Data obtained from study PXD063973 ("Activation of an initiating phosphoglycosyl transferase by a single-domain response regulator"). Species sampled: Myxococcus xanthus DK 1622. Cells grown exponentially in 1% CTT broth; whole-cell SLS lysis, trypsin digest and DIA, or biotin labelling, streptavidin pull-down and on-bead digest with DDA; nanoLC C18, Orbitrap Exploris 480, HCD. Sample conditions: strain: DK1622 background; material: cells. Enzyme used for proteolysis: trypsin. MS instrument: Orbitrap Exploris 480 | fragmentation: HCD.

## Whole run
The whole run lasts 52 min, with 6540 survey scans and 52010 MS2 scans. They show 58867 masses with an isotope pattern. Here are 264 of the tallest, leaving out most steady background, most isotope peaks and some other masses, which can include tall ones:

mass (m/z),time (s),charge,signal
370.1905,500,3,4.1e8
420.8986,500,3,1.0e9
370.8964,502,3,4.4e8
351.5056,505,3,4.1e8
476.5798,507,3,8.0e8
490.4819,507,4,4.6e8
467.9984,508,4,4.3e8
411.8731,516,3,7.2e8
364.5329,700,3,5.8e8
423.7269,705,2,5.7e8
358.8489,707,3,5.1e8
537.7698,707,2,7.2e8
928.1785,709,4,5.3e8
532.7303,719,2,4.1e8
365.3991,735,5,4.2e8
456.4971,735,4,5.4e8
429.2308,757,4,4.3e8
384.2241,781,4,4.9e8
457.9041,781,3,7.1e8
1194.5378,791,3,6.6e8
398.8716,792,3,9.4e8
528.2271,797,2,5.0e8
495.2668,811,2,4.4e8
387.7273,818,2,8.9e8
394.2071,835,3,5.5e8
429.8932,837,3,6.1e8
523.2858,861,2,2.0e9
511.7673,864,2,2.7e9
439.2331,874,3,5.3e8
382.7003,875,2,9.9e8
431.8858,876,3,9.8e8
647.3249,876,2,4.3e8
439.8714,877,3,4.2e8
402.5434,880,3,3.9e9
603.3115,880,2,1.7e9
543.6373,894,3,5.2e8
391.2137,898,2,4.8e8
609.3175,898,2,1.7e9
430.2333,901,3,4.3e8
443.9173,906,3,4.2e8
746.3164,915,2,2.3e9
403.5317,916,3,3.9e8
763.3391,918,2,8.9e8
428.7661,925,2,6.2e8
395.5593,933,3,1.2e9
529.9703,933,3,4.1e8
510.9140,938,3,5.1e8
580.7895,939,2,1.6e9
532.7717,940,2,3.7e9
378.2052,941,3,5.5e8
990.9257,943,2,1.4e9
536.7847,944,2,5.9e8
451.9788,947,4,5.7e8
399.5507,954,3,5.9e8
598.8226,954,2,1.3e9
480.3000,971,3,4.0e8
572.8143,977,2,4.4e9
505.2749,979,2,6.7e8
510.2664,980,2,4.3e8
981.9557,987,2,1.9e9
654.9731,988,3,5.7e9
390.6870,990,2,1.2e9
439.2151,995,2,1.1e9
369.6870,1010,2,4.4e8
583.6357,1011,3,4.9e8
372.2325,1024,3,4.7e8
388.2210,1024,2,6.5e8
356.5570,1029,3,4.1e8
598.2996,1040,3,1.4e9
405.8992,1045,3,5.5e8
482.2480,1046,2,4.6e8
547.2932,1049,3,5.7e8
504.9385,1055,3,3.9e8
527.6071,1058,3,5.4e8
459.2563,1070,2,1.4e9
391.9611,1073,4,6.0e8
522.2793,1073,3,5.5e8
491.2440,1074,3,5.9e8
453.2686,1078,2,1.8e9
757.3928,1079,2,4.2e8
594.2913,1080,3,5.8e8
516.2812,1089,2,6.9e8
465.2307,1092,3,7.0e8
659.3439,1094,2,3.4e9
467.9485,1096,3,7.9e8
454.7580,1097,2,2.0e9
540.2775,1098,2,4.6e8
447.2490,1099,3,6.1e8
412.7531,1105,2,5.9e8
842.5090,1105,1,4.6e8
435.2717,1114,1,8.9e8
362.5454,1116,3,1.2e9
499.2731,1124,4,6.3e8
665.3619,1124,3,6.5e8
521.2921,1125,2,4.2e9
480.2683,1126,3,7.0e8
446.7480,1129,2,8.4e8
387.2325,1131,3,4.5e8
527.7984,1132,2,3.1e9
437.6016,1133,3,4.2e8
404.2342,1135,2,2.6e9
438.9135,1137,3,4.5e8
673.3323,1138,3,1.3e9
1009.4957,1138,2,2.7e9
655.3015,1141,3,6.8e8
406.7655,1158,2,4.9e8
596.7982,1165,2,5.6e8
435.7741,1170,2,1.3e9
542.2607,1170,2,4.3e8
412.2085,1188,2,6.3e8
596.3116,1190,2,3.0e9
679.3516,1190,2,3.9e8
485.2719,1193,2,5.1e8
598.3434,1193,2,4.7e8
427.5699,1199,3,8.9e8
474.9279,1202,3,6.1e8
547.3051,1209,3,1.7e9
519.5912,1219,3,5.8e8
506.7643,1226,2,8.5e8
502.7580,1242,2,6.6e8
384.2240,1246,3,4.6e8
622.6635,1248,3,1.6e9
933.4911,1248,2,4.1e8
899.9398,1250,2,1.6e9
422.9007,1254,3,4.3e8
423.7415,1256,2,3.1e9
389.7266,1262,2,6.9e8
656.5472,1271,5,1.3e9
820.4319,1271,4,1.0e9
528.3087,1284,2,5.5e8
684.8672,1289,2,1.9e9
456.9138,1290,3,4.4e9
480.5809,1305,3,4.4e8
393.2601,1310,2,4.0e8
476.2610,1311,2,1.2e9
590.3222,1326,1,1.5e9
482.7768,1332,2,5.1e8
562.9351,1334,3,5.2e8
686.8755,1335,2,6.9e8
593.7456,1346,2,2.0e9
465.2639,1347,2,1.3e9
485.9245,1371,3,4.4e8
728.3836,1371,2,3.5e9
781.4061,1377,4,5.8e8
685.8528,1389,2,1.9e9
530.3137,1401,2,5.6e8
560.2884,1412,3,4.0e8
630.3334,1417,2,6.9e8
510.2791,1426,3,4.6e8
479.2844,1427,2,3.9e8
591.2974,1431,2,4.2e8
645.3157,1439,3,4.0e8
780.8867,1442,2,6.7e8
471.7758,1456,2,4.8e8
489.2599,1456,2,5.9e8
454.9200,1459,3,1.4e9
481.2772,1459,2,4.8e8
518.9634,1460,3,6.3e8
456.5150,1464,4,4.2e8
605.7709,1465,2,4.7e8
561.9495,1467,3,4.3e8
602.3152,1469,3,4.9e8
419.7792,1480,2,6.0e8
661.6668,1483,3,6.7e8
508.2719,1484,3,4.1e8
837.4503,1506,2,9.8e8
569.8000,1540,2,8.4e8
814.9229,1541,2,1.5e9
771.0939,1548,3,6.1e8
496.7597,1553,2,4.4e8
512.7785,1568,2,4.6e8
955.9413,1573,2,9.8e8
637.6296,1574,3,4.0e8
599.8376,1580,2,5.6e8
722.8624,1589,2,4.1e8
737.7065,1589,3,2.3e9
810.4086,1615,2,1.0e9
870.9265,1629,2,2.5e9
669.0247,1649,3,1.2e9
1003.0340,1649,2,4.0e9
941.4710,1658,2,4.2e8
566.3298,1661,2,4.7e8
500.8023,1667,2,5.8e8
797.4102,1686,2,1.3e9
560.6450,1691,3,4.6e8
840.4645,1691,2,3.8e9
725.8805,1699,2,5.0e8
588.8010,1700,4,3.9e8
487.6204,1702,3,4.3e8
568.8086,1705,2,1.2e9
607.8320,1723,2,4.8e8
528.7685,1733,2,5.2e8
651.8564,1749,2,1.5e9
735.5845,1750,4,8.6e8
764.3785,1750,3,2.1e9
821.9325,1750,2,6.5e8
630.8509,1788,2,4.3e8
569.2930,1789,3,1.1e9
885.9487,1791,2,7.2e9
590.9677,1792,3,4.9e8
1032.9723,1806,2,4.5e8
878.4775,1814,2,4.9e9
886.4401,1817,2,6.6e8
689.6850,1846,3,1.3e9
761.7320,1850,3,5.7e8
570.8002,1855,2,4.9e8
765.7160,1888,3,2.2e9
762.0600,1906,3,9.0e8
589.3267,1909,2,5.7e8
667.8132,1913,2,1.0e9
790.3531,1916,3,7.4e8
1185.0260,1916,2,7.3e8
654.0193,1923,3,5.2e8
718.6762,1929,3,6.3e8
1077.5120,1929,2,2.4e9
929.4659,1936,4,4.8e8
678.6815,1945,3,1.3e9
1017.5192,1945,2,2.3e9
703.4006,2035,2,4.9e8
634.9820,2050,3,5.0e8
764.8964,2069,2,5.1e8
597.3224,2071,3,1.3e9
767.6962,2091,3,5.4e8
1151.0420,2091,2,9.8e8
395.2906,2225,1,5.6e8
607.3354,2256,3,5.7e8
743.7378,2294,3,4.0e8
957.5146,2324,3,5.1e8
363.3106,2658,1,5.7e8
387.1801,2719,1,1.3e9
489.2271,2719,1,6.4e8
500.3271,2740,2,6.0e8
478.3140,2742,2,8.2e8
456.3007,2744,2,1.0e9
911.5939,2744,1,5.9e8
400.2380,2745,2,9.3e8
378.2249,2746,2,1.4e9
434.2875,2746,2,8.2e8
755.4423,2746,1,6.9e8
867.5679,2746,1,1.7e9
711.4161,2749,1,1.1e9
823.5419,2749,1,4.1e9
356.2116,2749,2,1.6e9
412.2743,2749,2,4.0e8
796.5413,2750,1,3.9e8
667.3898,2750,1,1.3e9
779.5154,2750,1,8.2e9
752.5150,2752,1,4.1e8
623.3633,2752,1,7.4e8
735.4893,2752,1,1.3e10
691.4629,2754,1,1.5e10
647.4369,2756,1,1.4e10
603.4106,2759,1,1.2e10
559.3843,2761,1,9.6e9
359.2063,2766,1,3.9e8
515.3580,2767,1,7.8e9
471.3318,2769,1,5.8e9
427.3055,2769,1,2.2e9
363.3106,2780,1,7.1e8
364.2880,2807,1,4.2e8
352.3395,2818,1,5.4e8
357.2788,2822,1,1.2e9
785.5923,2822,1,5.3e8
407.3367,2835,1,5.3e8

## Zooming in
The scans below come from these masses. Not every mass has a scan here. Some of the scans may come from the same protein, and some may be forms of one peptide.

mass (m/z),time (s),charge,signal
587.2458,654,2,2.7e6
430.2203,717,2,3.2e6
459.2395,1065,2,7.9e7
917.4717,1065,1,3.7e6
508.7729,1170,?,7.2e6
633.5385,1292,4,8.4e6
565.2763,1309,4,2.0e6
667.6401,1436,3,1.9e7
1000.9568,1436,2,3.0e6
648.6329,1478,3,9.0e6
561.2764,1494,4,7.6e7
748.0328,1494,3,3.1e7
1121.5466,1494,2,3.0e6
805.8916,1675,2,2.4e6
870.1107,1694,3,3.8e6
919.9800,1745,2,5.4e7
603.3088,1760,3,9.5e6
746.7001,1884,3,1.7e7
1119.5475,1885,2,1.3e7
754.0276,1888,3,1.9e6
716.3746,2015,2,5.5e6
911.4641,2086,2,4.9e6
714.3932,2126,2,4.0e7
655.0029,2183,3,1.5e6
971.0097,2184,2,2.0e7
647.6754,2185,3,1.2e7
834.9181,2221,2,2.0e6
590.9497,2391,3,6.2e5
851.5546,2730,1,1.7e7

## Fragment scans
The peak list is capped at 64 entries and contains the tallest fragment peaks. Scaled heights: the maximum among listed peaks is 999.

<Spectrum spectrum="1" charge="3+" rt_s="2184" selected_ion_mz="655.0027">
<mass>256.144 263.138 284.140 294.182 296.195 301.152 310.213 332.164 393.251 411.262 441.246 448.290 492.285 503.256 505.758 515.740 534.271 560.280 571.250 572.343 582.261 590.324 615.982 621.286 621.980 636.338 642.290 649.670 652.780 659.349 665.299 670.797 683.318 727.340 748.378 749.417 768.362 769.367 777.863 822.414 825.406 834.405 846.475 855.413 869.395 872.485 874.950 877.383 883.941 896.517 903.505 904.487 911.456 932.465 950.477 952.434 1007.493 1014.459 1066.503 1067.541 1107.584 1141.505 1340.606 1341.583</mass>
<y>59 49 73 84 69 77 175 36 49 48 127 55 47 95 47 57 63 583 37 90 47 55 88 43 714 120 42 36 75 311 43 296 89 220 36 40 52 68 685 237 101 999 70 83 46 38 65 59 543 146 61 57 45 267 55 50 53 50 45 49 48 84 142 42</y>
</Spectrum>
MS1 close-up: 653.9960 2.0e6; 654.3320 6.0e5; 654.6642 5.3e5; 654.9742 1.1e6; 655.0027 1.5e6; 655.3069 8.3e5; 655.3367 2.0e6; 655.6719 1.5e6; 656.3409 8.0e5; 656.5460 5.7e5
Possible peptides: {"VPVLTLGTGTFGGQGDFFK with a sodium ion in place of a proton (+21.982 Da) (unlocalised)": 0.90}
Protein: Oxidoreductase, aldo/keto reductase family (MXAN_7043, Q1CWR7)
Annotated peaks: 294.182 is y2, 296.195 is b3, 310.213 is internal PVL, 411.262 is internal PVLT, 441.246 is y3, 621.980 is y18^3, 642.290 is y12^2, 670.797 is y13^2, 727.340 is y14^2, 777.863 is y15^2, 825.406 is y16-18^2, 834.405 is y16^2, 877.383 is y8, 883.941 is y17^2, 932.465 is y18^2

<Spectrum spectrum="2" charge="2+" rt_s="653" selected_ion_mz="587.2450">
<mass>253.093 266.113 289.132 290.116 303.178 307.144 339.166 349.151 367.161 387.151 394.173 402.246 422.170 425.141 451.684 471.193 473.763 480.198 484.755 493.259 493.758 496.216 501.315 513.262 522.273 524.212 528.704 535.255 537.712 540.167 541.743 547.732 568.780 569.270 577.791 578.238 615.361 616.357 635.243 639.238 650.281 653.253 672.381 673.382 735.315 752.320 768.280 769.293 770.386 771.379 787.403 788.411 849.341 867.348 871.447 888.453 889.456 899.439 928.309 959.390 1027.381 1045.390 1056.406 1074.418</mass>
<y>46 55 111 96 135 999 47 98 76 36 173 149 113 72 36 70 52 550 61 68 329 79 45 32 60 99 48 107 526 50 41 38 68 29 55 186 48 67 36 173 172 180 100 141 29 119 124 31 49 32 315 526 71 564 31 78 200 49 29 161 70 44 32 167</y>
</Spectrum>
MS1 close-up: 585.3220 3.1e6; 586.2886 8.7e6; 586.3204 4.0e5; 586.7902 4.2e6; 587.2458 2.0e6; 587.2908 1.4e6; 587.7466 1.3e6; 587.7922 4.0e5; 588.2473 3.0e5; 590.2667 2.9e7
Possible peptides: {"VDGDHDIDC[+57.0215]K": 0.99}
Protein: Protein YjdM (MXAN_6155, Q1CZ87)
Annotated peaks: 253.093 is internal DH, 289.132 is y2-18, 290.116 is y2-17, 307.144 is y2, 387.151 is b4, 394.173 is y6^2, 422.170 is y3, 425.141 is internal DGDH, 451.684 is y7^2, 471.193 is y8-18^2, 480.198 is y8^2, 496.216 is a5, 524.212 is b5, 528.704 is y9-18^2, 535.255 is y4, 537.712 is y9^2, 578.238 is precursor-18^2, 639.238 is b6, 650.281 is y5, 752.320 is b7, 849.341 is b8-18, 867.348 is b8, 959.390 is y8, 1027.381 is b9, 1056.406 is y9-18, 1074.418 is y9

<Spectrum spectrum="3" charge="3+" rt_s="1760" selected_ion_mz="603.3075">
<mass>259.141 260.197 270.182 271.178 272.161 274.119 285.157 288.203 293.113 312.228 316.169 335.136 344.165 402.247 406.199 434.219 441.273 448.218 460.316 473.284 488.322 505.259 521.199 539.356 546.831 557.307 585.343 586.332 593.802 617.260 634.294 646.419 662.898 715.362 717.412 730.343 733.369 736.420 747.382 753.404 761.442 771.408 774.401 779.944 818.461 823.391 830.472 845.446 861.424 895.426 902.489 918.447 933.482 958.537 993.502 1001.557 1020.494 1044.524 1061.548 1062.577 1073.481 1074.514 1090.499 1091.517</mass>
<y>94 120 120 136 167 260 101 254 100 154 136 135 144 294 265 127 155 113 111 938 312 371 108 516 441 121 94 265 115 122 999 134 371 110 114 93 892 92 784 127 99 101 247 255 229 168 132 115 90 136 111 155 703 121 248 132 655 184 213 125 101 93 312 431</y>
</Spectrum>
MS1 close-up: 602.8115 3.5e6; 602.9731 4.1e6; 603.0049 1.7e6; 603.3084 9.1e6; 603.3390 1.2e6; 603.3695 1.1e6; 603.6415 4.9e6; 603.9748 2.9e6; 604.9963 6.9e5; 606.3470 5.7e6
Possible peptides: {"DAYGNLLQDGDSVTVIK": 0.99}
Protein: Protein YjdM (MXAN_6155, Q1CZ87)
Annotated peaks: 260.197 is y2, 285.157 is internal GNL, 335.136 is internal YGN, 448.218 is internal YGNL, 460.316 is y4, 521.199 is b5, 617.260 is b6-17, 634.294 is b6, 646.419 is y6, 730.343 is b7-17, 747.382 is b7, 761.442 is y7, 818.461 is y8, 933.482 is y9, 1044.524 is y10-17, 1061.548 is y10
Probably mixed in: IASWLEAMQR, charge 2, m/z 602.81; its peaks: 272.161 is b3, 434.219 is y3, 505.259 is y4, 771.408 is b7, 1020.494 is y8

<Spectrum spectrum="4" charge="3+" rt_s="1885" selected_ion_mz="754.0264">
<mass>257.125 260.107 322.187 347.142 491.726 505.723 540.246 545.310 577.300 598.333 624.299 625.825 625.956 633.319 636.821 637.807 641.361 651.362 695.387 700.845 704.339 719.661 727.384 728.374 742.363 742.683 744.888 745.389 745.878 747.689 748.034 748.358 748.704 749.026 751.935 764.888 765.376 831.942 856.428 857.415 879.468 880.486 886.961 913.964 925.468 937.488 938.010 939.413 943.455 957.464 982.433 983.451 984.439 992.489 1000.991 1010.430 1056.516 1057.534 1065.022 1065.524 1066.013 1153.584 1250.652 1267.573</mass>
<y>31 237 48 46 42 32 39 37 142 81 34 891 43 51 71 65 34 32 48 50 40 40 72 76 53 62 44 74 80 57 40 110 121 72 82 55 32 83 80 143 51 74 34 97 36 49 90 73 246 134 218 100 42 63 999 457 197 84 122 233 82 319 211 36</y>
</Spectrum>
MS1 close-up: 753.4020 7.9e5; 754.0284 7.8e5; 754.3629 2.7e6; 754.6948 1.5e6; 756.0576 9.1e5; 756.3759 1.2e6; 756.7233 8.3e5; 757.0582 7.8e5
Possible peptides: not identified

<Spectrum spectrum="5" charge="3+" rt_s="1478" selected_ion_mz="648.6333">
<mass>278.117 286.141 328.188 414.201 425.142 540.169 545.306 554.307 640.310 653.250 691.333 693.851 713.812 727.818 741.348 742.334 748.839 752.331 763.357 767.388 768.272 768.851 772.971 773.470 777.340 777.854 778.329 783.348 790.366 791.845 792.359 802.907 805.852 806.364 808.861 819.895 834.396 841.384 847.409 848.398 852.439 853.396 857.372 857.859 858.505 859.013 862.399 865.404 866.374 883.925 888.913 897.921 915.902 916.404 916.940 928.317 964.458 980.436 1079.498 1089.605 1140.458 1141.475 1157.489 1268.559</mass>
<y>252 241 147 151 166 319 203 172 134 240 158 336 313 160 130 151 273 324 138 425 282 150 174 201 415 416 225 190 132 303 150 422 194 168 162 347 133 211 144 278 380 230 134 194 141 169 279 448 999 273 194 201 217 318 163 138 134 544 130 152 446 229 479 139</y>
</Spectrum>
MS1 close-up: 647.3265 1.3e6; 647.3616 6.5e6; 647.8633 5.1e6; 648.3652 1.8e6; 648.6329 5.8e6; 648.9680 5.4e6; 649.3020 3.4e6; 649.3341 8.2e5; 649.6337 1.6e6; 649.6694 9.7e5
Possible peptides: {"LVDGDHDIDC[+57.0215]KIDGIGAM": 0.99}
Protein: Protein YjdM (MXAN_6155, Q1CZ87)
Annotated peaks: 278.117 is y3, 286.141 is internal IDG, 328.188 is b3, 425.142 is internal DGDH, 691.333 is b12^2, 748.839 is b13^2, 752.331 is b7, 777.340 is b14^2, 808.861 is y15^2, 847.409 is b8-18, 853.396 is b16-18^2, 857.372 is y16-18^2, 857.859 is y16-17^2, 862.399 is b16^2, 865.404 is b8, 866.374 is y16^2, 888.913 is b17-18^2, 897.921 is b17^2, 915.902 is y17^2, 916.404 is y17^2 iso1, 964.458 is y9, 980.436 is b9, 1079.498 is y10, 1140.458 is b10, 1268.559 is b11

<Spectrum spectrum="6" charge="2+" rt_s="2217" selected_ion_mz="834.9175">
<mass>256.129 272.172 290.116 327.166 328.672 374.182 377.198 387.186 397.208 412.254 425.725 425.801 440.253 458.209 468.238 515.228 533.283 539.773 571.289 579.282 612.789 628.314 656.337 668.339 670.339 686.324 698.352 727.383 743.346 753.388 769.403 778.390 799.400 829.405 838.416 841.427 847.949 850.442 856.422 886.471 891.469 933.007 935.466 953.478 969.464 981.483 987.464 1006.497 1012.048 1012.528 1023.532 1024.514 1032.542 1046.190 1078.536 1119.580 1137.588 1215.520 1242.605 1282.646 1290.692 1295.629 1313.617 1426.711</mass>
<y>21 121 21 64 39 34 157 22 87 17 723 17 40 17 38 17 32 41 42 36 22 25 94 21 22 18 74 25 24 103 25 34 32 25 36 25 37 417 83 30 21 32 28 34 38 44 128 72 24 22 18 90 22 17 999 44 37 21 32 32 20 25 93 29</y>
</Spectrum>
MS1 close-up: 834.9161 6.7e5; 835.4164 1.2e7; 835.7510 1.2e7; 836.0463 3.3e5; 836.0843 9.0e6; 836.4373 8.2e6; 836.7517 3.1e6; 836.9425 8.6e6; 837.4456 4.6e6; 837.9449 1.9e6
Possible peptides: {"LGTDYIDLYQLHAF": 0.90}
Protein: Oxidoreductase, aldo/keto reductase family (MXAN_7043, Q1CWR7)
Annotated peaks: 374.182 is y3, 387.186 is b4, 778.390 is y6, 891.469 is y7, 1006.497 is y8, 1119.580 is y9, 1282.646 is y10

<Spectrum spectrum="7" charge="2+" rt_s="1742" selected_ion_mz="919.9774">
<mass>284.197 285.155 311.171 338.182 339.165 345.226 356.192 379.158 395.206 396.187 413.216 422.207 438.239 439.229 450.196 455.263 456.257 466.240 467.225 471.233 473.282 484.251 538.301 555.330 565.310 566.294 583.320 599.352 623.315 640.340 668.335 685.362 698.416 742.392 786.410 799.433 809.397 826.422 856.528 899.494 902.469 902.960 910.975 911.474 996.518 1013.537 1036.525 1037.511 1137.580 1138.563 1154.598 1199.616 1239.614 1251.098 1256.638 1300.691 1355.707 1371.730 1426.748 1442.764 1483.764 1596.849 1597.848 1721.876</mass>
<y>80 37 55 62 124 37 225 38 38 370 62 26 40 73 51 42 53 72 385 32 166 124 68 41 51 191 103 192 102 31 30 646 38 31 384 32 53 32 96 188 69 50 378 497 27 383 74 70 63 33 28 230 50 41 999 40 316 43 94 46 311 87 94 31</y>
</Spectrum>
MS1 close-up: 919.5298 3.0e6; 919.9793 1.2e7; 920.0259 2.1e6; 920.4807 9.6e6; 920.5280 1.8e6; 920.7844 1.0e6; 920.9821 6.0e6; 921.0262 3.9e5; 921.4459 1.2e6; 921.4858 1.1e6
Possible peptides: {"QNLGAVGWNLTPDQVAR": 0.99}
Protein: Oxidoreductase, aldo/keto reductase family (MXAN_7043, Q1CWR7)
Annotated peaks: 285.155 is internal NLG, 338.182 is b3-18, 339.165 is b3-17, 345.226 is y3, 356.192 is b3, 395.206 is b4-18, 396.187 is b4-17, 413.216 is b4, 456.257 is y4-17, 466.240 is b5-18, 467.225 is b5-17, 471.233 is internal GWNL, 473.282 is y4, 484.251 is b5, 565.310 is b6-18, 566.294 is b6-17, 583.320 is b6, 623.315 is b7-17, 640.340 is b7, 668.335 is y6-17, 685.362 is y6, 742.392 is y14^2, 786.410 is y7, 809.397 is b8-17, 826.422 is b8, 899.494 is y8, 910.975 is precursor-18^2, 911.474 is precursor-17^2, 996.518 is y9-17, 1013.537 is y9, 1036.525 is b10-17, 1154.598 is b11, 1199.616 is y10, 1239.614 is y11-17, 1256.638 is y11, 1355.707 is y12, 1426.748 is y13, 1483.764 is y14, 1596.849 is y15, 1597.848 is y15 iso1

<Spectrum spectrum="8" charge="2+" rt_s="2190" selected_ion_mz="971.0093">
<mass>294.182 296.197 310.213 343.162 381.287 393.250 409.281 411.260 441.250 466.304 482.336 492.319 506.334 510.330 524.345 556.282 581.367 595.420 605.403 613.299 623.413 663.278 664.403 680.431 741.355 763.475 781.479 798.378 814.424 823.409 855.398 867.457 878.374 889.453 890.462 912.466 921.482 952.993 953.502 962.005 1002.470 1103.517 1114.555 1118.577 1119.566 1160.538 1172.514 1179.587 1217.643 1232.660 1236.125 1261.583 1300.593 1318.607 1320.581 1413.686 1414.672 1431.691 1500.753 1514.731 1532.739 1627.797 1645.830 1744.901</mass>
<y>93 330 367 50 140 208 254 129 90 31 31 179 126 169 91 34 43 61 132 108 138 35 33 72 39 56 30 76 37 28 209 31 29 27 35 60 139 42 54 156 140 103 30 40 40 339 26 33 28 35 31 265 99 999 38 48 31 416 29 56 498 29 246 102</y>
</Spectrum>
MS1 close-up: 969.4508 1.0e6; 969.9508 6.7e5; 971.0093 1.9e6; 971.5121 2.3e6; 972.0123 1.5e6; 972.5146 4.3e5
Relative to scan 1, the neutral mass is about 21.98 Da lighter. Recurring here: that scan's b3, y2 and y3. Moved by the same mass, divided by the ion's charge: that scan's y8 to 855.398, y16^2 to 823.409, y18^2 to 921.482.
Possible peptides: {"VPVLTLGTGTFGGQGDFFK": 0.99}
Protein: Oxidoreductase, aldo/keto reductase family (MXAN_7043, Q1CWR7)
Annotated peaks: 294.182 is y2, 296.197 is b3, 310.213 is internal PVL, 381.287 is a4, 409.281 is b4, 411.260 is internal PVLT, 441.250 is y3, 482.336 is a5, 492.319 is b5-18, 510.330 is b5, 524.345 is internal PVLTL, 556.282 is y4, 581.367 is internal PVLTLG, 595.420 is a6, 605.403 is b6-18, 613.299 is y5, 623.413 is b6, 680.431 is b7, 741.355 is y6, 763.475 is b8-18, 781.479 is b8, 798.378 is y7, 823.409 is y16^2, 855.398 is y8, 912.466 is y18-18^2, 921.482 is y18^2, 962.005 is precursor-18^2, 1002.470 is y9, 1103.517 is y10, 1160.538 is y11, 1261.583 is y12, 1300.593 is y13-18, 1318.607 is y13, 1413.686 is y14-18, 1414.672 is y14-17, 1431.691 is y14, 1514.731 is y15-18, 1532.739 is y15, 1627.797 is y16-18, 1645.830 is y16, 1744.901 is y17

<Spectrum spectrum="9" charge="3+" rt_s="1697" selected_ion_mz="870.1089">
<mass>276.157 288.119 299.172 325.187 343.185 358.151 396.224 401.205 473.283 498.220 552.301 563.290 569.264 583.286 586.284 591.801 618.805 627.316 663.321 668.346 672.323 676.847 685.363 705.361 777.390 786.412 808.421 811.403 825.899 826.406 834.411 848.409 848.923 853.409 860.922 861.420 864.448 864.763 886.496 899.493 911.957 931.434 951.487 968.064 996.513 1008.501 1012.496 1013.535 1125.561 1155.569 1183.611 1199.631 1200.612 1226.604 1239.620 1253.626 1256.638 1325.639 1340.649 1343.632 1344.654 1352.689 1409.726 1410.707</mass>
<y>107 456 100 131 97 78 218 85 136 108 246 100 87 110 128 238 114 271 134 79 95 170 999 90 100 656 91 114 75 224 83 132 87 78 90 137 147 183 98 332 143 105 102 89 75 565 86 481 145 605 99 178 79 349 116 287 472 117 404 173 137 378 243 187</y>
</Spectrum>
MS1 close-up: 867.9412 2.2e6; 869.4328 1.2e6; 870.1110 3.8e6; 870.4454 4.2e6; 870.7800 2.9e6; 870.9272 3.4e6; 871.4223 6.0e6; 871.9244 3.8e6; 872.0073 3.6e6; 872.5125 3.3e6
Compared with scan 7, this peptide measures about 769.36 Da heavier. The peaks in common include scan 7's y4, y6, y7, y8, y9, y10 and y11. Moved by the same mass: scan 7's b3 to 1125.561 (b9 here), b5 to 1253.626 (b11 here), b6 to 1352.689 (b12 here), b7 to 1409.726 (b13 here).
Possible peptides: {"NEEQLRQNLGAVGWNLTPDQVAR": 0.99}
Protein: Oxidoreductase, aldo/keto reductase family (MXAN_7043, Q1CWR7)
Annotated peaks: 299.172 is internal QVA, 343.185 is y6^2, 358.151 is internal GWN, 473.283 is y4, 563.290 is b9^2, 583.286 is b10-17^2, 591.801 is b10^2, 618.805 is b11-17^2, 627.316 is b11^2, 668.346 is y6-17, 676.847 is b12^2, 685.363 is y6, 705.361 is b13^2, 786.412 is y7, 864.448 is precursor-17^3, 899.493 is y8, 911.957 is b16^2, 996.513 is y9-17, 1012.496 is b8, 1013.535 is y9, 1125.561 is b9, 1199.631 is y10, 1239.620 is y11-17, 1253.626 is b11, 1256.638 is y11, 1352.689 is b12, 1409.726 is b13
Probably mixed in: SEALNAFGNDAVYIEK, charge 2, m/z 870.92; its peaks: 276.157 is y2, 288.119 is b3, 401.205 is b4, 552.301 is y4, 586.284 is b6, 1008.501 is y9, 1155.569 is y10, 1226.604 is y11, 1340.649 is y12

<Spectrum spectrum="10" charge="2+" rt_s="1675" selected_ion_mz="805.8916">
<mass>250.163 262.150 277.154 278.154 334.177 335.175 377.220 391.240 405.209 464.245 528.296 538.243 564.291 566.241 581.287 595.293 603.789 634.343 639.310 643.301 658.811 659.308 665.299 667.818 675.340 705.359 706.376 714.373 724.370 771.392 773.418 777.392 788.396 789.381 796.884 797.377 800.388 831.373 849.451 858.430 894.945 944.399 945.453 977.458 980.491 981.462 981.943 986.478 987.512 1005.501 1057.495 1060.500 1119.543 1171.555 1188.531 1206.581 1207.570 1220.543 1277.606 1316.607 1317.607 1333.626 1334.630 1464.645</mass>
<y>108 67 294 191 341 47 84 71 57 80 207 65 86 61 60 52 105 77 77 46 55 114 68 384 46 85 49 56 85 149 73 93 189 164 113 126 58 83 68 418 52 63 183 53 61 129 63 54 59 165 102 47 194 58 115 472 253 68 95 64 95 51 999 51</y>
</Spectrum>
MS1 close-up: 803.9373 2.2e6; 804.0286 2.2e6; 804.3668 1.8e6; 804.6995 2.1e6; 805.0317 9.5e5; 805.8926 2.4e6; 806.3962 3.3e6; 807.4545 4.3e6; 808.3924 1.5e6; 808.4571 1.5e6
Possible peptides: {"YIGASNFSGWHLMK": 0.99}
Protein: Oxidoreductase, aldo/keto reductase family (MXAN_7043, Q1CWR7)
Annotated peaks: 277.154 is b2, 278.154 is y2, 334.177 is b3, 377.220 is a4, 391.240 is y3, 405.209 is b4, 528.296 is y4, 603.789 is y10^2, 639.310 is y11^2, 658.811 is b12-17^2, 659.308 is y12-17^2, 667.818 is y12^2, 714.373 is y5, 724.370 is y13^2, 771.392 is y6, 796.884 is precursor-18^2, 797.377 is precursor-17^2, 858.430 is y7, 1005.501 is y8, 1119.543 is y9, 1206.581 is y10, 1220.543 is b11, 1277.606 is y11, 1316.607 is b12-17, 1317.607 is y12-17, 1333.626 is b12, 1334.630 is y12

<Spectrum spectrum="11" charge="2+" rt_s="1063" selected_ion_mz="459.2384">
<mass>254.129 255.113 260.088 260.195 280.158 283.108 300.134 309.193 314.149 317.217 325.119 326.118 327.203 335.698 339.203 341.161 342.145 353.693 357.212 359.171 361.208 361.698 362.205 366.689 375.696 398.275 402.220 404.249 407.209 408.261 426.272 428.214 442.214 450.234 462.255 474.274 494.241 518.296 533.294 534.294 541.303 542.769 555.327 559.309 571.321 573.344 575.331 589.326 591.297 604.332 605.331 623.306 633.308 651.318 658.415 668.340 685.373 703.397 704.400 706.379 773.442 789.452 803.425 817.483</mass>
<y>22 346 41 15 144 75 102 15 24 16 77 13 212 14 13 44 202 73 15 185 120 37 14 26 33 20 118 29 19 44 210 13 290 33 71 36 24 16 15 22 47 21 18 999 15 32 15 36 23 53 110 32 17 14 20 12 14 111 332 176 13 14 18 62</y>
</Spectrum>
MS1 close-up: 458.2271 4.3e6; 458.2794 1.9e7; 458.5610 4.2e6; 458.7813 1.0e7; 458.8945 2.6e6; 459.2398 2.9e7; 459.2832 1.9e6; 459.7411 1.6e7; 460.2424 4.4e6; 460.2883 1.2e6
Possible peptides: {"NPFPTKVD": 0.99}
Protein: Oxidoreductase, aldo/keto reductase family (MXAN_7043, Q1CWR7)
Annotated peaks: 280.158 is y5^2, 309.193 is internal PTK-18, 327.203 is internal PTK, 341.161 is b3-18, 342.145 is b3-17, 353.693 is y6^2, 359.171 is b3, 361.208 is y3, 402.220 is y7^2, 426.272 is internal PTKV, 450.234 is precursor-18^2, 462.255 is y4, 474.274 is internal FPTK, 541.303 is y5-18, 559.309 is y5, 571.321 is internal PFPTK, 668.340 is b6-17, 685.373 is b6, 706.379 is y6, 803.425 is y7
Probably mixed in: VLVAESGLK, charge 2, m/z 458.28; its peaks: 260.195 is y2, 317.217 is y3, 404.249 is y4, 533.294 is y5, 604.332 is y6, 703.397 is y7

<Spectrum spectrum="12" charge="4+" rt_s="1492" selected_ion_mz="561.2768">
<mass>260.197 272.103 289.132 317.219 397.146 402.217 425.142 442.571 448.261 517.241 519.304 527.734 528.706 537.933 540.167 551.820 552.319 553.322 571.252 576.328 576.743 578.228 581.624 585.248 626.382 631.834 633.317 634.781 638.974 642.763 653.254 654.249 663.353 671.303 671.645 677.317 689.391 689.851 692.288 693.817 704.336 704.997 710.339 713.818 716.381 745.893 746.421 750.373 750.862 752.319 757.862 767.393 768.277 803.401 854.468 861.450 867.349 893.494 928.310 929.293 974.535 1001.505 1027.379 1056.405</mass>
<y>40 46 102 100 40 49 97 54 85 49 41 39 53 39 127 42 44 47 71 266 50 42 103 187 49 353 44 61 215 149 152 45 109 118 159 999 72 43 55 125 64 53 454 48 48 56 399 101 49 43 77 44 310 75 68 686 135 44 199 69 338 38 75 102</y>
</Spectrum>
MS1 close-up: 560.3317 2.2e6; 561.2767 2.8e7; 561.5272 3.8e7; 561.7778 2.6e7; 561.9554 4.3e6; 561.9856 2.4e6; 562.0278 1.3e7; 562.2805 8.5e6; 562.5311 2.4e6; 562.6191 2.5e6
Possible peptides: {"LVDGDHDIDC[+57.0215]KIDGIGAMGLK": 0.99}
Protein: Protein YjdM (MXAN_6155, Q1CZ87)
Annotated peaks: 260.197 is y2, 289.132 is internal C[+57.0215]K, 317.219 is y3, 402.217 is internal C[+57.0215]KI, 425.142 is internal DGDH, 448.261 is y4, 517.241 is internal IDC[+57.0215]K, 519.304 is y5, 551.820 is y11^2, 552.319 is y11^2 iso1, 581.624 is y16^3, 631.834 is y12^2, 634.781 is b11^2, 638.974 is y18^3, 677.317 is y19^3, 710.339 is y20^3, 745.893 is y14^2, 746.421 is y8, 752.319 is b7, 803.401 is y15^2, 861.450 is y9, 974.535 is y10

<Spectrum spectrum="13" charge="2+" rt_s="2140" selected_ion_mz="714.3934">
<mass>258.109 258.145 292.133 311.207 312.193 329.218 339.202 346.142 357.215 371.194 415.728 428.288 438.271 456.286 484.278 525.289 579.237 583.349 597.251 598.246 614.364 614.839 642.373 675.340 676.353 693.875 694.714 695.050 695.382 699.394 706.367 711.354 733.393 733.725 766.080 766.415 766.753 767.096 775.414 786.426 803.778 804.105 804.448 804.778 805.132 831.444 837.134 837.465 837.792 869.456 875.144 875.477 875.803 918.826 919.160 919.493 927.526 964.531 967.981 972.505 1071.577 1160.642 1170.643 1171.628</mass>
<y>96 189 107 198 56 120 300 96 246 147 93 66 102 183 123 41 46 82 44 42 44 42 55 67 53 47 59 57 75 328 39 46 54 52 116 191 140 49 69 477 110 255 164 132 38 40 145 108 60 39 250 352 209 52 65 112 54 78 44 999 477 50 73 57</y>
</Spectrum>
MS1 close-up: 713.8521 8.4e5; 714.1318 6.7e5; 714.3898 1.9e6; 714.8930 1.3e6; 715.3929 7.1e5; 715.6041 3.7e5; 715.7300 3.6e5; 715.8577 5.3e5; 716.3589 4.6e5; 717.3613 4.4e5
Possible peptides: {"VGTVVWSPLGWAR": 0.90}
Protein: Oxidoreductase, aldo/keto reductase family (MXAN_7043, Q1CWR7)
Annotated peaks: 258.145 is b3, 329.218 is a4, 339.202 is b4-18, 357.215 is b4, 428.288 is a5, 438.271 is b5-18, 456.286 is b5, 699.394 is y6, 786.426 is y7, 972.505 is y8, 1071.577 is y9, 1170.643 is y10

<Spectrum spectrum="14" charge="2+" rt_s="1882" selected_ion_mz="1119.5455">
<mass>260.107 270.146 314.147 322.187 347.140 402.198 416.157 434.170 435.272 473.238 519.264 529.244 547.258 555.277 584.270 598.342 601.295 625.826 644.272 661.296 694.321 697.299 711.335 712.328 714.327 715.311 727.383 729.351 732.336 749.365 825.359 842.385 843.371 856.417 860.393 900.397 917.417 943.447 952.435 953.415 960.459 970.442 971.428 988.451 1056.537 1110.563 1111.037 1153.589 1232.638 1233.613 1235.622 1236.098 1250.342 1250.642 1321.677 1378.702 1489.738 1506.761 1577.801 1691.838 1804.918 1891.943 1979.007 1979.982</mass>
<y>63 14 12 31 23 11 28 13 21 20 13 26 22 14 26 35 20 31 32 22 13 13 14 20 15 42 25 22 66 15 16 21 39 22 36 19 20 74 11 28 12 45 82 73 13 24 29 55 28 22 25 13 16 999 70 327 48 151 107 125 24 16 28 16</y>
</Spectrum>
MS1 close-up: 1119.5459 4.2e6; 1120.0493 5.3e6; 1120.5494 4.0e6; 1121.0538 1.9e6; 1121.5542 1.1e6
Possible peptides: {"MQSSLNAQGAPPLSEEYLFR": 0.99}
Protein: Oxidoreductase, aldo/keto reductase family (MXAN_7043, Q1CWR7)
Annotated peaks: 260.107 is b2, 314.147 is internal NAQ, 322.187 is y2, 347.140 is b3, 402.198 is internal SSLN, 416.157 is b4-18, 434.170 is b4, 435.272 is y3, 519.264 is a5, 529.244 is b5-18, 547.258 is b5, 625.826 is y10^2, 644.272 is b6-17, 661.296 is b6, 714.327 is b7-18, 715.311 is b7-17, 727.383 is y5, 732.336 is b7, 842.385 is b8-18, 843.371 is b8-17, 856.417 is y6, 860.393 is b8, 900.397 is b9-17, 917.417 is b9, 943.447 is y7, 960.459 is a10, 970.442 is b10-18, 971.428 is b10-17, 988.451 is b10, 1056.537 is y8, 1111.037 is precursor-17^2, 1153.589 is y9, 1232.638 is y10-18, 1233.613 is y10-17, 1250.642 is y10, 1321.677 is y11, 1378.702 is y12, 1489.738 is y13-17, 1506.761 is y13, 1577.801 is y14, 1691.838 is y15, 1804.918 is y16, 1891.943 is y17

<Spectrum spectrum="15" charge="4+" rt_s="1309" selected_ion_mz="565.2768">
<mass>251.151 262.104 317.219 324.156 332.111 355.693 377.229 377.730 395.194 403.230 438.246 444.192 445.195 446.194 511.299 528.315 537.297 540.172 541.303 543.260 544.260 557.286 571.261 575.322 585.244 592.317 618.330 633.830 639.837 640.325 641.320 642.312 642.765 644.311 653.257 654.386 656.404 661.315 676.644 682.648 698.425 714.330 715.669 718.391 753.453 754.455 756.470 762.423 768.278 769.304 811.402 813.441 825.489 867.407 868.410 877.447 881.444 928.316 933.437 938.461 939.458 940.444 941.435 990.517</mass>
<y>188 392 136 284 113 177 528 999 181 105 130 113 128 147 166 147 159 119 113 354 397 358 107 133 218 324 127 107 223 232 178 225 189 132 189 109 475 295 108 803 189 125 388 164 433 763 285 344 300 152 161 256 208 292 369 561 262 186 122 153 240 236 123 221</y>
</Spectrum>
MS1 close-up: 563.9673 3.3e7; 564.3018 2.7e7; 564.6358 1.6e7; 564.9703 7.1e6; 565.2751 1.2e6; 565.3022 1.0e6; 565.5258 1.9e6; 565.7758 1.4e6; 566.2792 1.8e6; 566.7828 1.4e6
Compared with scan 12, this peptide measures about 16.00 Da heavier. Shared peaks include scan 12's y3. Shifted by that mass, divided by the ion's charge: scan 12's y8 to 762.423, y9 to 877.447, y10 to 990.517, y12^2 to 639.837, y15^2 to 811.402.
Possible peptides: {"LVDGDHDIDC[+57.0215]KIDGIGAM[+15.9949]GLK": 0.99}
Protein: Protein YjdM (MXAN_6155, Q1CZ87)
Annotated peaks: 317.219 is y3, 528.315 is y6-64, 592.317 is y6, 639.837 is y12^2, 644.311 is y18^3, 682.648 is y19^3, 698.425 is y8-64, 715.669 is y20^3, 762.423 is y8, 811.402 is y15^2, 877.447 is y9, 990.517 is y10

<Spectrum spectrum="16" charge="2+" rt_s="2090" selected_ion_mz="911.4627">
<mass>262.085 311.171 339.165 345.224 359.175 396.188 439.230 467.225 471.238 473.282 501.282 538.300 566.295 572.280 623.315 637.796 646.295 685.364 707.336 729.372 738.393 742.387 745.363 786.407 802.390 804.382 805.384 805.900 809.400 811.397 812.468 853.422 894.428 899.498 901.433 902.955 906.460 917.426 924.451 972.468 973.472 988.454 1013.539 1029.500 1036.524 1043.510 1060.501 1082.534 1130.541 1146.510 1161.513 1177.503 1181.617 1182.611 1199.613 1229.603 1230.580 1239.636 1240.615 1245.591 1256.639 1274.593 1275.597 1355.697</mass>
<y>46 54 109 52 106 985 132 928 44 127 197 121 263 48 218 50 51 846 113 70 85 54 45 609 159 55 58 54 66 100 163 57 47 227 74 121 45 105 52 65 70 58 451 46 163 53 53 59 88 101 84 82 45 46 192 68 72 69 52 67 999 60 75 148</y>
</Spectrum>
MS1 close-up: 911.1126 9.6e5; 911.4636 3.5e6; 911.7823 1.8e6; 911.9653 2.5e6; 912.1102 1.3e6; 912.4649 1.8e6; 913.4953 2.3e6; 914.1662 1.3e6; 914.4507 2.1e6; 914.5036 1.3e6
Against scan 7, the neutral mass is about 17.03 Da lighter. Shared peaks include scan 7's y6, y7, y8, y9, y10, y11, y12 and y14^2. Moved by the same mass: that scan's b3 to 339.165, b4 to 396.188, b5 to 467.225, b6 to 566.295, b7 to 623.315.
Possible peptides: {"[-17.0265]-QNLGAVGWNLTPDQVAR": 0.99}
Protein: Oxidoreductase, aldo/keto reductase family (MXAN_7043, Q1CWR7)
Annotated peaks: 311.171 is a3, 339.165 is b3, 345.224 is y3, 396.188 is b4, 439.230 is a5, 467.225 is b5, 471.238 is internal GWNL, 473.282 is y4, 538.300 is a6, 566.295 is b6, 623.315 is b7, 685.364 is y6, 742.387 is y14^2, 786.407 is y7, 809.400 is b8, 899.498 is y8, 902.955 is precursor-17^2, 1013.539 is y9, 1036.524 is b10, 1181.617 is y10-18, 1182.611 is y10-18 iso1, 1199.613 is y10, 1256.639 is y11, 1355.697 is y12

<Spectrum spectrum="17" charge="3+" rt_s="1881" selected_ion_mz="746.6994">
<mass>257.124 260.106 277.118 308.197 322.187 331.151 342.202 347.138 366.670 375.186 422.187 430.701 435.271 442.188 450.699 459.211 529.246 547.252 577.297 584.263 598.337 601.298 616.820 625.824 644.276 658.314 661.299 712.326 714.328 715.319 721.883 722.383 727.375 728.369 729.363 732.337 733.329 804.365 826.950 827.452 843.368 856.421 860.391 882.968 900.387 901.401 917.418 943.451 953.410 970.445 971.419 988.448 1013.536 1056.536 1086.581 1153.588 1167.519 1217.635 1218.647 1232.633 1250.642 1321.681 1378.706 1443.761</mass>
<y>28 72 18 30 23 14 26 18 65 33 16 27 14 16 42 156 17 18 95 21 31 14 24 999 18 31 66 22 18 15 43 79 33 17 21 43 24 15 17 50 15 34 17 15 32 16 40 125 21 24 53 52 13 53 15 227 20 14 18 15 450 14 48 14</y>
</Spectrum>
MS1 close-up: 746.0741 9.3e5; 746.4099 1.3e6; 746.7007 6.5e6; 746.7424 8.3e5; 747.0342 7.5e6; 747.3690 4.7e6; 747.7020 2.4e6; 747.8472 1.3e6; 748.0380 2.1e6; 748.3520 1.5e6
The same neutral mass as scan 14, in a different charge state and at about the same time. The peaks in common include scan 14's y6, y7, y8, y9, y10, y10^2, y11 and y12.
Possible peptides: {"MQSSLNAQGAPPLSEEYLFR": 0.99}
Protein: Oxidoreductase, aldo/keto reductase family (MXAN_7043, Q1CWR7)
Annotated peaks: 257.124 is internal AQG, 260.106 is b2, 308.197 is internal PPL, 322.187 is y2, 347.138 is b3, 435.271 is y3, 459.211 is internal LSEE, 529.246 is b5-18, 547.252 is b5, 577.297 is y9^2, 598.337 is y4, 616.820 is y10-18^2, 625.824 is y10^2, 644.276 is b6-17, 661.299 is b6, 714.328 is b7-18, 727.375 is y5, 732.337 is b7, 843.368 is b8-17, 856.421 is y6, 860.391 is b8, 900.387 is b9-17, 917.418 is b9, 943.451 is y7, 970.445 is b10-18, 971.419 is b10-17, 988.448 is b10, 1056.536 is y8, 1153.588 is y9, 1232.633 is y10-18, 1250.642 is y10, 1321.681 is y11, 1378.706 is y12

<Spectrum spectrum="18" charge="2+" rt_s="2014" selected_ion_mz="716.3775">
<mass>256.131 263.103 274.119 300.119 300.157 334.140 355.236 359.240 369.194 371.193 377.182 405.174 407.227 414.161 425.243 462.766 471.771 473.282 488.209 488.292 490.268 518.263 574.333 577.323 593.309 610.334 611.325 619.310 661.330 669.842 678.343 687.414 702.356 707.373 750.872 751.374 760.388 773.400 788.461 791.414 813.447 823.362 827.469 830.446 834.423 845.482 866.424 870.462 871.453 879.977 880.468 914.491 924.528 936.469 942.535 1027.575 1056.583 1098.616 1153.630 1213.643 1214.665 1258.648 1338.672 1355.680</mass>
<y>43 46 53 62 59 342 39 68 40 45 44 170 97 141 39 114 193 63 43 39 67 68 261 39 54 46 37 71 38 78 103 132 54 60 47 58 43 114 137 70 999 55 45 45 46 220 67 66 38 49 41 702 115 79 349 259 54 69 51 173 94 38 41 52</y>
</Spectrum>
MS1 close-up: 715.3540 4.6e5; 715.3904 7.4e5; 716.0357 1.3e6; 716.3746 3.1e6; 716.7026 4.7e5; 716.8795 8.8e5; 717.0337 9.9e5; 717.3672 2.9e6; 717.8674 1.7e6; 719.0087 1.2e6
Possible peptides: {"AFDALTPVEEALR": 0.99}
Protein: Oxidoreductase, aldo/keto reductase family (MXAN_7043, Q1CWR7)
Annotated peaks: 263.103 is internal FD, 300.157 is internal DAL, 334.140 is b3, 359.240 is y3, 377.182 is a4, 405.174 is b4, 407.227 is y7^2, 490.268 is a5, 518.263 is b5, 619.310 is b6, 707.373 is precursor-18^2, 813.447 is y7, 914.491 is y8, 1027.575 is y9, 1098.616 is y10, 1213.643 is y11

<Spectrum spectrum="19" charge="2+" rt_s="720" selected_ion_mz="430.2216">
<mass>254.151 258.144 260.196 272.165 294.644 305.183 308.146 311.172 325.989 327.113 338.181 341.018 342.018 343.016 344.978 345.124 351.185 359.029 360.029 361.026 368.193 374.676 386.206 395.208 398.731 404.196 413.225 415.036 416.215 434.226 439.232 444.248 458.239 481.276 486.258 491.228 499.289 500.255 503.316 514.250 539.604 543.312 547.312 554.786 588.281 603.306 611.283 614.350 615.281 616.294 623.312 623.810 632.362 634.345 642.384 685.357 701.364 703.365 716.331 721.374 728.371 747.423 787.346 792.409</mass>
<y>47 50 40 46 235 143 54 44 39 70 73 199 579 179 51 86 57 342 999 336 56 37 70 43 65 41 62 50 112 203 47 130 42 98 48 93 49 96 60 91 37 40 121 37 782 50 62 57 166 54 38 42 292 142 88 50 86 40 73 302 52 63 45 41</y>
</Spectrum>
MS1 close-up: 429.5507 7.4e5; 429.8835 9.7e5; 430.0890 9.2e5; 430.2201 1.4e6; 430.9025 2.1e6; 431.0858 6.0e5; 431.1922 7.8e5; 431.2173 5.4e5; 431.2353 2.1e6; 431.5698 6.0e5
Possible peptides: {"SALPSC[+57.0215]PK": 0.65, "other": 0.35}
Protein: Protein YjdM (MXAN_6155, Q1CZ87), if the peptide is right
Annotated peaks: 254.151 is b3-18, 294.644 is y5^2, 351.185 is y6^2, 404.196 is y3, 491.228 is y4, 588.281 is y5, 701.364 is y6
Probably mixed in: EKQIASSIESAK, charge 3, m/z 430.90; its peaks: 258.144 is b2, 305.183 is y3, 386.206 is b3, 434.226 is y4, 499.289 is b4, 547.312 is y5, 721.374 is y7, 792.409 is y8

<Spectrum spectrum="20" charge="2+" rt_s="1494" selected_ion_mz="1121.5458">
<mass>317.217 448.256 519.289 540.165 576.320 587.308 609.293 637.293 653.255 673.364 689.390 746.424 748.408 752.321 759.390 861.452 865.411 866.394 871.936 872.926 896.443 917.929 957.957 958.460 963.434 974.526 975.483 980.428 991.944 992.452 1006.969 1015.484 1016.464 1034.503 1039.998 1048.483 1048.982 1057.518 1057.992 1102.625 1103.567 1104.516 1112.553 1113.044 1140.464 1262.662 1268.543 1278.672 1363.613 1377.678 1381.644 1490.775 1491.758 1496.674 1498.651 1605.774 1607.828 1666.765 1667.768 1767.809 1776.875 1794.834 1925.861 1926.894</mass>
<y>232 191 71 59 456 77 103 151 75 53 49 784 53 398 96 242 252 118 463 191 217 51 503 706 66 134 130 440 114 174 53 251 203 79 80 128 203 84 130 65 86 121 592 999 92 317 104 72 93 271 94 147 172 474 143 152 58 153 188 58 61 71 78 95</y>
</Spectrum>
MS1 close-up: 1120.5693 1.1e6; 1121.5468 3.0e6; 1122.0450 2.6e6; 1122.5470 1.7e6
Same neutral mass as scan 12, at another charge and at about the same time. The peaks in common include scan 12's b7, y3, y4, y8, y9 and y10.
Possible peptides: {"LVDGDHDIDC[+57.0215]KIDGIGAMGLK": 0.99}
Protein: Protein YjdM (MXAN_6155, Q1CZ87)
Annotated peaks: 317.217 is y3, 448.256 is y4, 519.289 is y5, 576.320 is y6, 609.293 is a6, 637.293 is b6, 689.390 is y7, 746.424 is y8, 752.321 is b7, 861.452 is y9, 865.411 is b8, 871.936 is y16^2, 957.957 is y18^2, 958.460 is y18^2 iso1, 963.434 is b18^2, 974.526 is y10, 980.428 is b9, 991.944 is b19^2, 992.452 is b19^2 iso1, 1006.969 is y19-17^2, 1015.484 is y19^2, 1039.998 is b20-17^2, 1048.483 is b20^2, 1048.982 is b20^2 iso1, 1102.625 is y11, 1112.553 is precursor-18^2, 1113.044 is precursor-17^2, 1140.464 is b10, 1262.662 is y12, 1268.543 is b11, 1363.613 is b12-18, 1377.678 is y13, 1381.644 is b12, 1490.775 is y14, 1496.674 is b13, 1605.774 is y15, 1666.765 is b15, 1667.768 is b15 iso1, 1794.834 is b17, 1925.861 is b18

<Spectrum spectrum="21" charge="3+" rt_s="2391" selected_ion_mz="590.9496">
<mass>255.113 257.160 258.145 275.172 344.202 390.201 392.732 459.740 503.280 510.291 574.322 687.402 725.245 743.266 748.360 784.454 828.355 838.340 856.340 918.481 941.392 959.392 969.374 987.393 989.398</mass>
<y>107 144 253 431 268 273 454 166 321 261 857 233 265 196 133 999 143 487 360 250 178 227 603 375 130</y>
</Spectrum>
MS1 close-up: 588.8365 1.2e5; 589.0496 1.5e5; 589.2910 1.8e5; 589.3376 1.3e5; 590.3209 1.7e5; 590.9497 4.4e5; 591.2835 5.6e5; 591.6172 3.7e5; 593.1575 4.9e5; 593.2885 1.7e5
Possible peptides: {"EFEWELMPLALDQK with a sodium ion in place of a proton (+21.982 Da) (unlocalised)": 0.90}
Protein: Oxidoreductase, aldo/keto reductase family (MXAN_7043, Q1CWR7)
Annotated peaks: 257.160 is y2-18, 258.145 is y2-17, 275.172 is y2, 344.202 is y6^2, 390.201 is y3, 392.732 is y7^2, 503.280 is y4, 510.291 is internal PLALD, 574.322 is y5, 687.402 is y6, 725.245 is b5-18, 743.266 is b5, 784.454 is y7, 828.355 is a6, 838.340 is b6-18, 856.340 is b6, 959.392 is a7, 969.374 is b7-18, 987.393 is b7

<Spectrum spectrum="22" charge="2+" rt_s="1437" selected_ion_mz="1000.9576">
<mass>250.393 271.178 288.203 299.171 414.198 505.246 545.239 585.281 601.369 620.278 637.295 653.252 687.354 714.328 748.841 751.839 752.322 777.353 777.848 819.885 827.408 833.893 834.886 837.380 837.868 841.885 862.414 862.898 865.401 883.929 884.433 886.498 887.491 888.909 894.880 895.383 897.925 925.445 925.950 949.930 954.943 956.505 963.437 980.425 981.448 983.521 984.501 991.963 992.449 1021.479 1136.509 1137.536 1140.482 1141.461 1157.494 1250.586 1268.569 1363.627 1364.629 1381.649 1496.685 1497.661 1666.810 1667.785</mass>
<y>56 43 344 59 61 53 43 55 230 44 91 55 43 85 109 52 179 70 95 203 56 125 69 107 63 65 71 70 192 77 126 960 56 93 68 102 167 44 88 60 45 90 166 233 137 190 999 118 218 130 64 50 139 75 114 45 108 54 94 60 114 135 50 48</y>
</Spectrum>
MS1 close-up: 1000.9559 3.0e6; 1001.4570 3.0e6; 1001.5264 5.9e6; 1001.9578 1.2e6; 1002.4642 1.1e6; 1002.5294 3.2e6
Compared with scan 5, the neutral mass is about 57.02 Da heavier. The peaks in common include that scan's b8, b9, b10, b11, b13^2, b14^2, b16^2 and b17^2. Shifted by that mass, divided by the ion's charge: scan 5's y9 to 1021.479 (y10 here), y10 to 1136.509 (y11 here), y15^2 to 837.380 (y16^2 here), y16^2 to 894.880 (y17^2 here).
Possible peptides: {"LVDGDHDIDC[+57.0215]KIDGIGAMG": 0.99}
Protein: Protein YjdM (MXAN_6155, Q1CZ87)
Annotated peaks: 299.171 is internal GIGA, 505.246 is y6, 620.278 is y7, 637.295 is b6, 748.841 is b13^2, 752.322 is b7, 777.353 is b14^2, 777.848 is b14^2 iso1, 833.893 is b15^2, 837.380 is y16^2, 862.414 is b16^2, 865.401 is b8, 888.909 is b17-18^2, 894.880 is y17^2, 895.383 is y17^2 iso1, 897.925 is b17^2, 954.943 is b18-17^2, 963.437 is b18^2, 980.425 is b9, 991.963 is precursor-18^2, 992.449 is precursor-17^2, 1021.479 is y10, 1136.509 is y11, 1140.482 is b10, 1268.569 is b11, 1363.627 is b12-18, 1364.629 is y13, 1381.649 is b12, 1496.685 is b13

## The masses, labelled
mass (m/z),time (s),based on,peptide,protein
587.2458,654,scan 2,VDGDHDIDC[+57.0215]K,Protein YjdM (Q1CZ87)
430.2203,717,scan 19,SALPSC[+57.0215]PK (uncertain),"Protein YjdM (Q1CZ87), if the peptide is right"
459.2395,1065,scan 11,NPFPTKVD,"Oxidoreductase, aldo/keto reductase family (Q1CWR7)"
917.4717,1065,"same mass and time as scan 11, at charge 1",NPFPTKVD,"Oxidoreductase, aldo/keto reductase family (Q1CWR7)"
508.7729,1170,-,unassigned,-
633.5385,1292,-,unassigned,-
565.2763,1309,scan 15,LVDGDHDIDC[+57.0215]KIDGIGAM[+15.9949]GLK,Protein YjdM (Q1CZ87)
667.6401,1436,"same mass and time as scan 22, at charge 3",LVDGDHDIDC[+57.0215]KIDGIGAMG,Protein YjdM (Q1CZ87)
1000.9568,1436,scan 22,LVDGDHDIDC[+57.0215]KIDGIGAMG,Protein YjdM (Q1CZ87)
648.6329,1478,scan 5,LVDGDHDIDC[+57.0215]KIDGIGAM,Protein YjdM (Q1CZ87)
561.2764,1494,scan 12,LVDGDHDIDC[+57.0215]KIDGIGAMGLK,Protein YjdM (Q1CZ87)
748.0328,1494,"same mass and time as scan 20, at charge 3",LVDGDHDIDC[+57.0215]KIDGIGAMGLK,Protein YjdM (Q1CZ87)
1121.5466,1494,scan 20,LVDGDHDIDC[+57.0215]KIDGIGAMGLK,Protein YjdM (Q1CZ87)
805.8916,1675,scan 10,YIGASNFSGWHLMK,"Oxidoreductase, aldo/keto reductase family (Q1CWR7)"
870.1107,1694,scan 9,NEEQLRQNLGAVGWNLTPDQVAR,"Oxidoreductase, aldo/keto reductase family (Q1CWR7)"
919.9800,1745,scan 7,QNLGAVGWNLTPDQVAR,"Oxidoreductase, aldo/keto reductase family (Q1CWR7)"
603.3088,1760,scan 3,DAYGNLLQDGDSVTVIK,Protein YjdM (Q1CZ87)
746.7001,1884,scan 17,MQSSLNAQGAPPLSEEYLFR,"Oxidoreductase, aldo/keto reductase family (Q1CWR7)"
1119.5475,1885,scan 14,MQSSLNAQGAPPLSEEYLFR,"Oxidoreductase, aldo/keto reductase family (Q1CWR7)"
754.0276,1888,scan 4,unassigned,-
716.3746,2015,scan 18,AFDALTPVEEALR,"Oxidoreductase, aldo/keto reductase family (Q1CWR7)"
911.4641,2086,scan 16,[-17.0265]-QNLGAVGWNLTPDQVAR,"Oxidoreductase, aldo/keto reductase family (Q1CWR7)"
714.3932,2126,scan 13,VGTVVWSPLGWAR,"Oxidoreductase, aldo/keto reductase family (Q1CWR7)"
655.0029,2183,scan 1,VPVLTLGTGTFGGQGDFFK with a sodium ion in place of a proton (+21.982 Da); the site is not settled,"Oxidoreductase, aldo/keto reductase family (Q1CWR7)"
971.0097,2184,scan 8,VPVLTLGTGTFGGQGDFFK,"Oxidoreductase, aldo/keto reductase family (Q1CWR7)"
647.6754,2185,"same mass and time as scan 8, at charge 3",VPVLTLGTGTFGGQGDFFK,"Oxidoreductase, aldo/keto reductase family (Q1CWR7)"
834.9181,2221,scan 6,LGTDYIDLYQLHAF,"Oxidoreductase, aldo/keto reductase family (Q1CWR7)"
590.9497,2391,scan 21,EFEWELMPLALDQK + a sodium ion in place of a proton (+21.982 Da) (site open),"Oxidoreductase, aldo/keto reductase family (Q1CWR7)"
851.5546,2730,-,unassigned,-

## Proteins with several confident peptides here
- Scans 1, 6, 7, 8, 9, 10, 11, 13, 14, 16, 17, 18 and 21: 10 peptides of Oxidoreductase, aldo/keto reductase family (MXAN_7043, Q1CWR7). These scans cover residues 15-33, 119-143, 156-169, 195-221, 238-257, 296-318 and 341-348 of its 348 residues.
- Scans 2, 3, 5, 12, 15, 20 and 22: 5 peptides of Protein YjdM (MXAN_6155, Q1CZ87). These scans cover residues 48-64 and 86-106 of its 113 residues. Scan 19 may belong here too.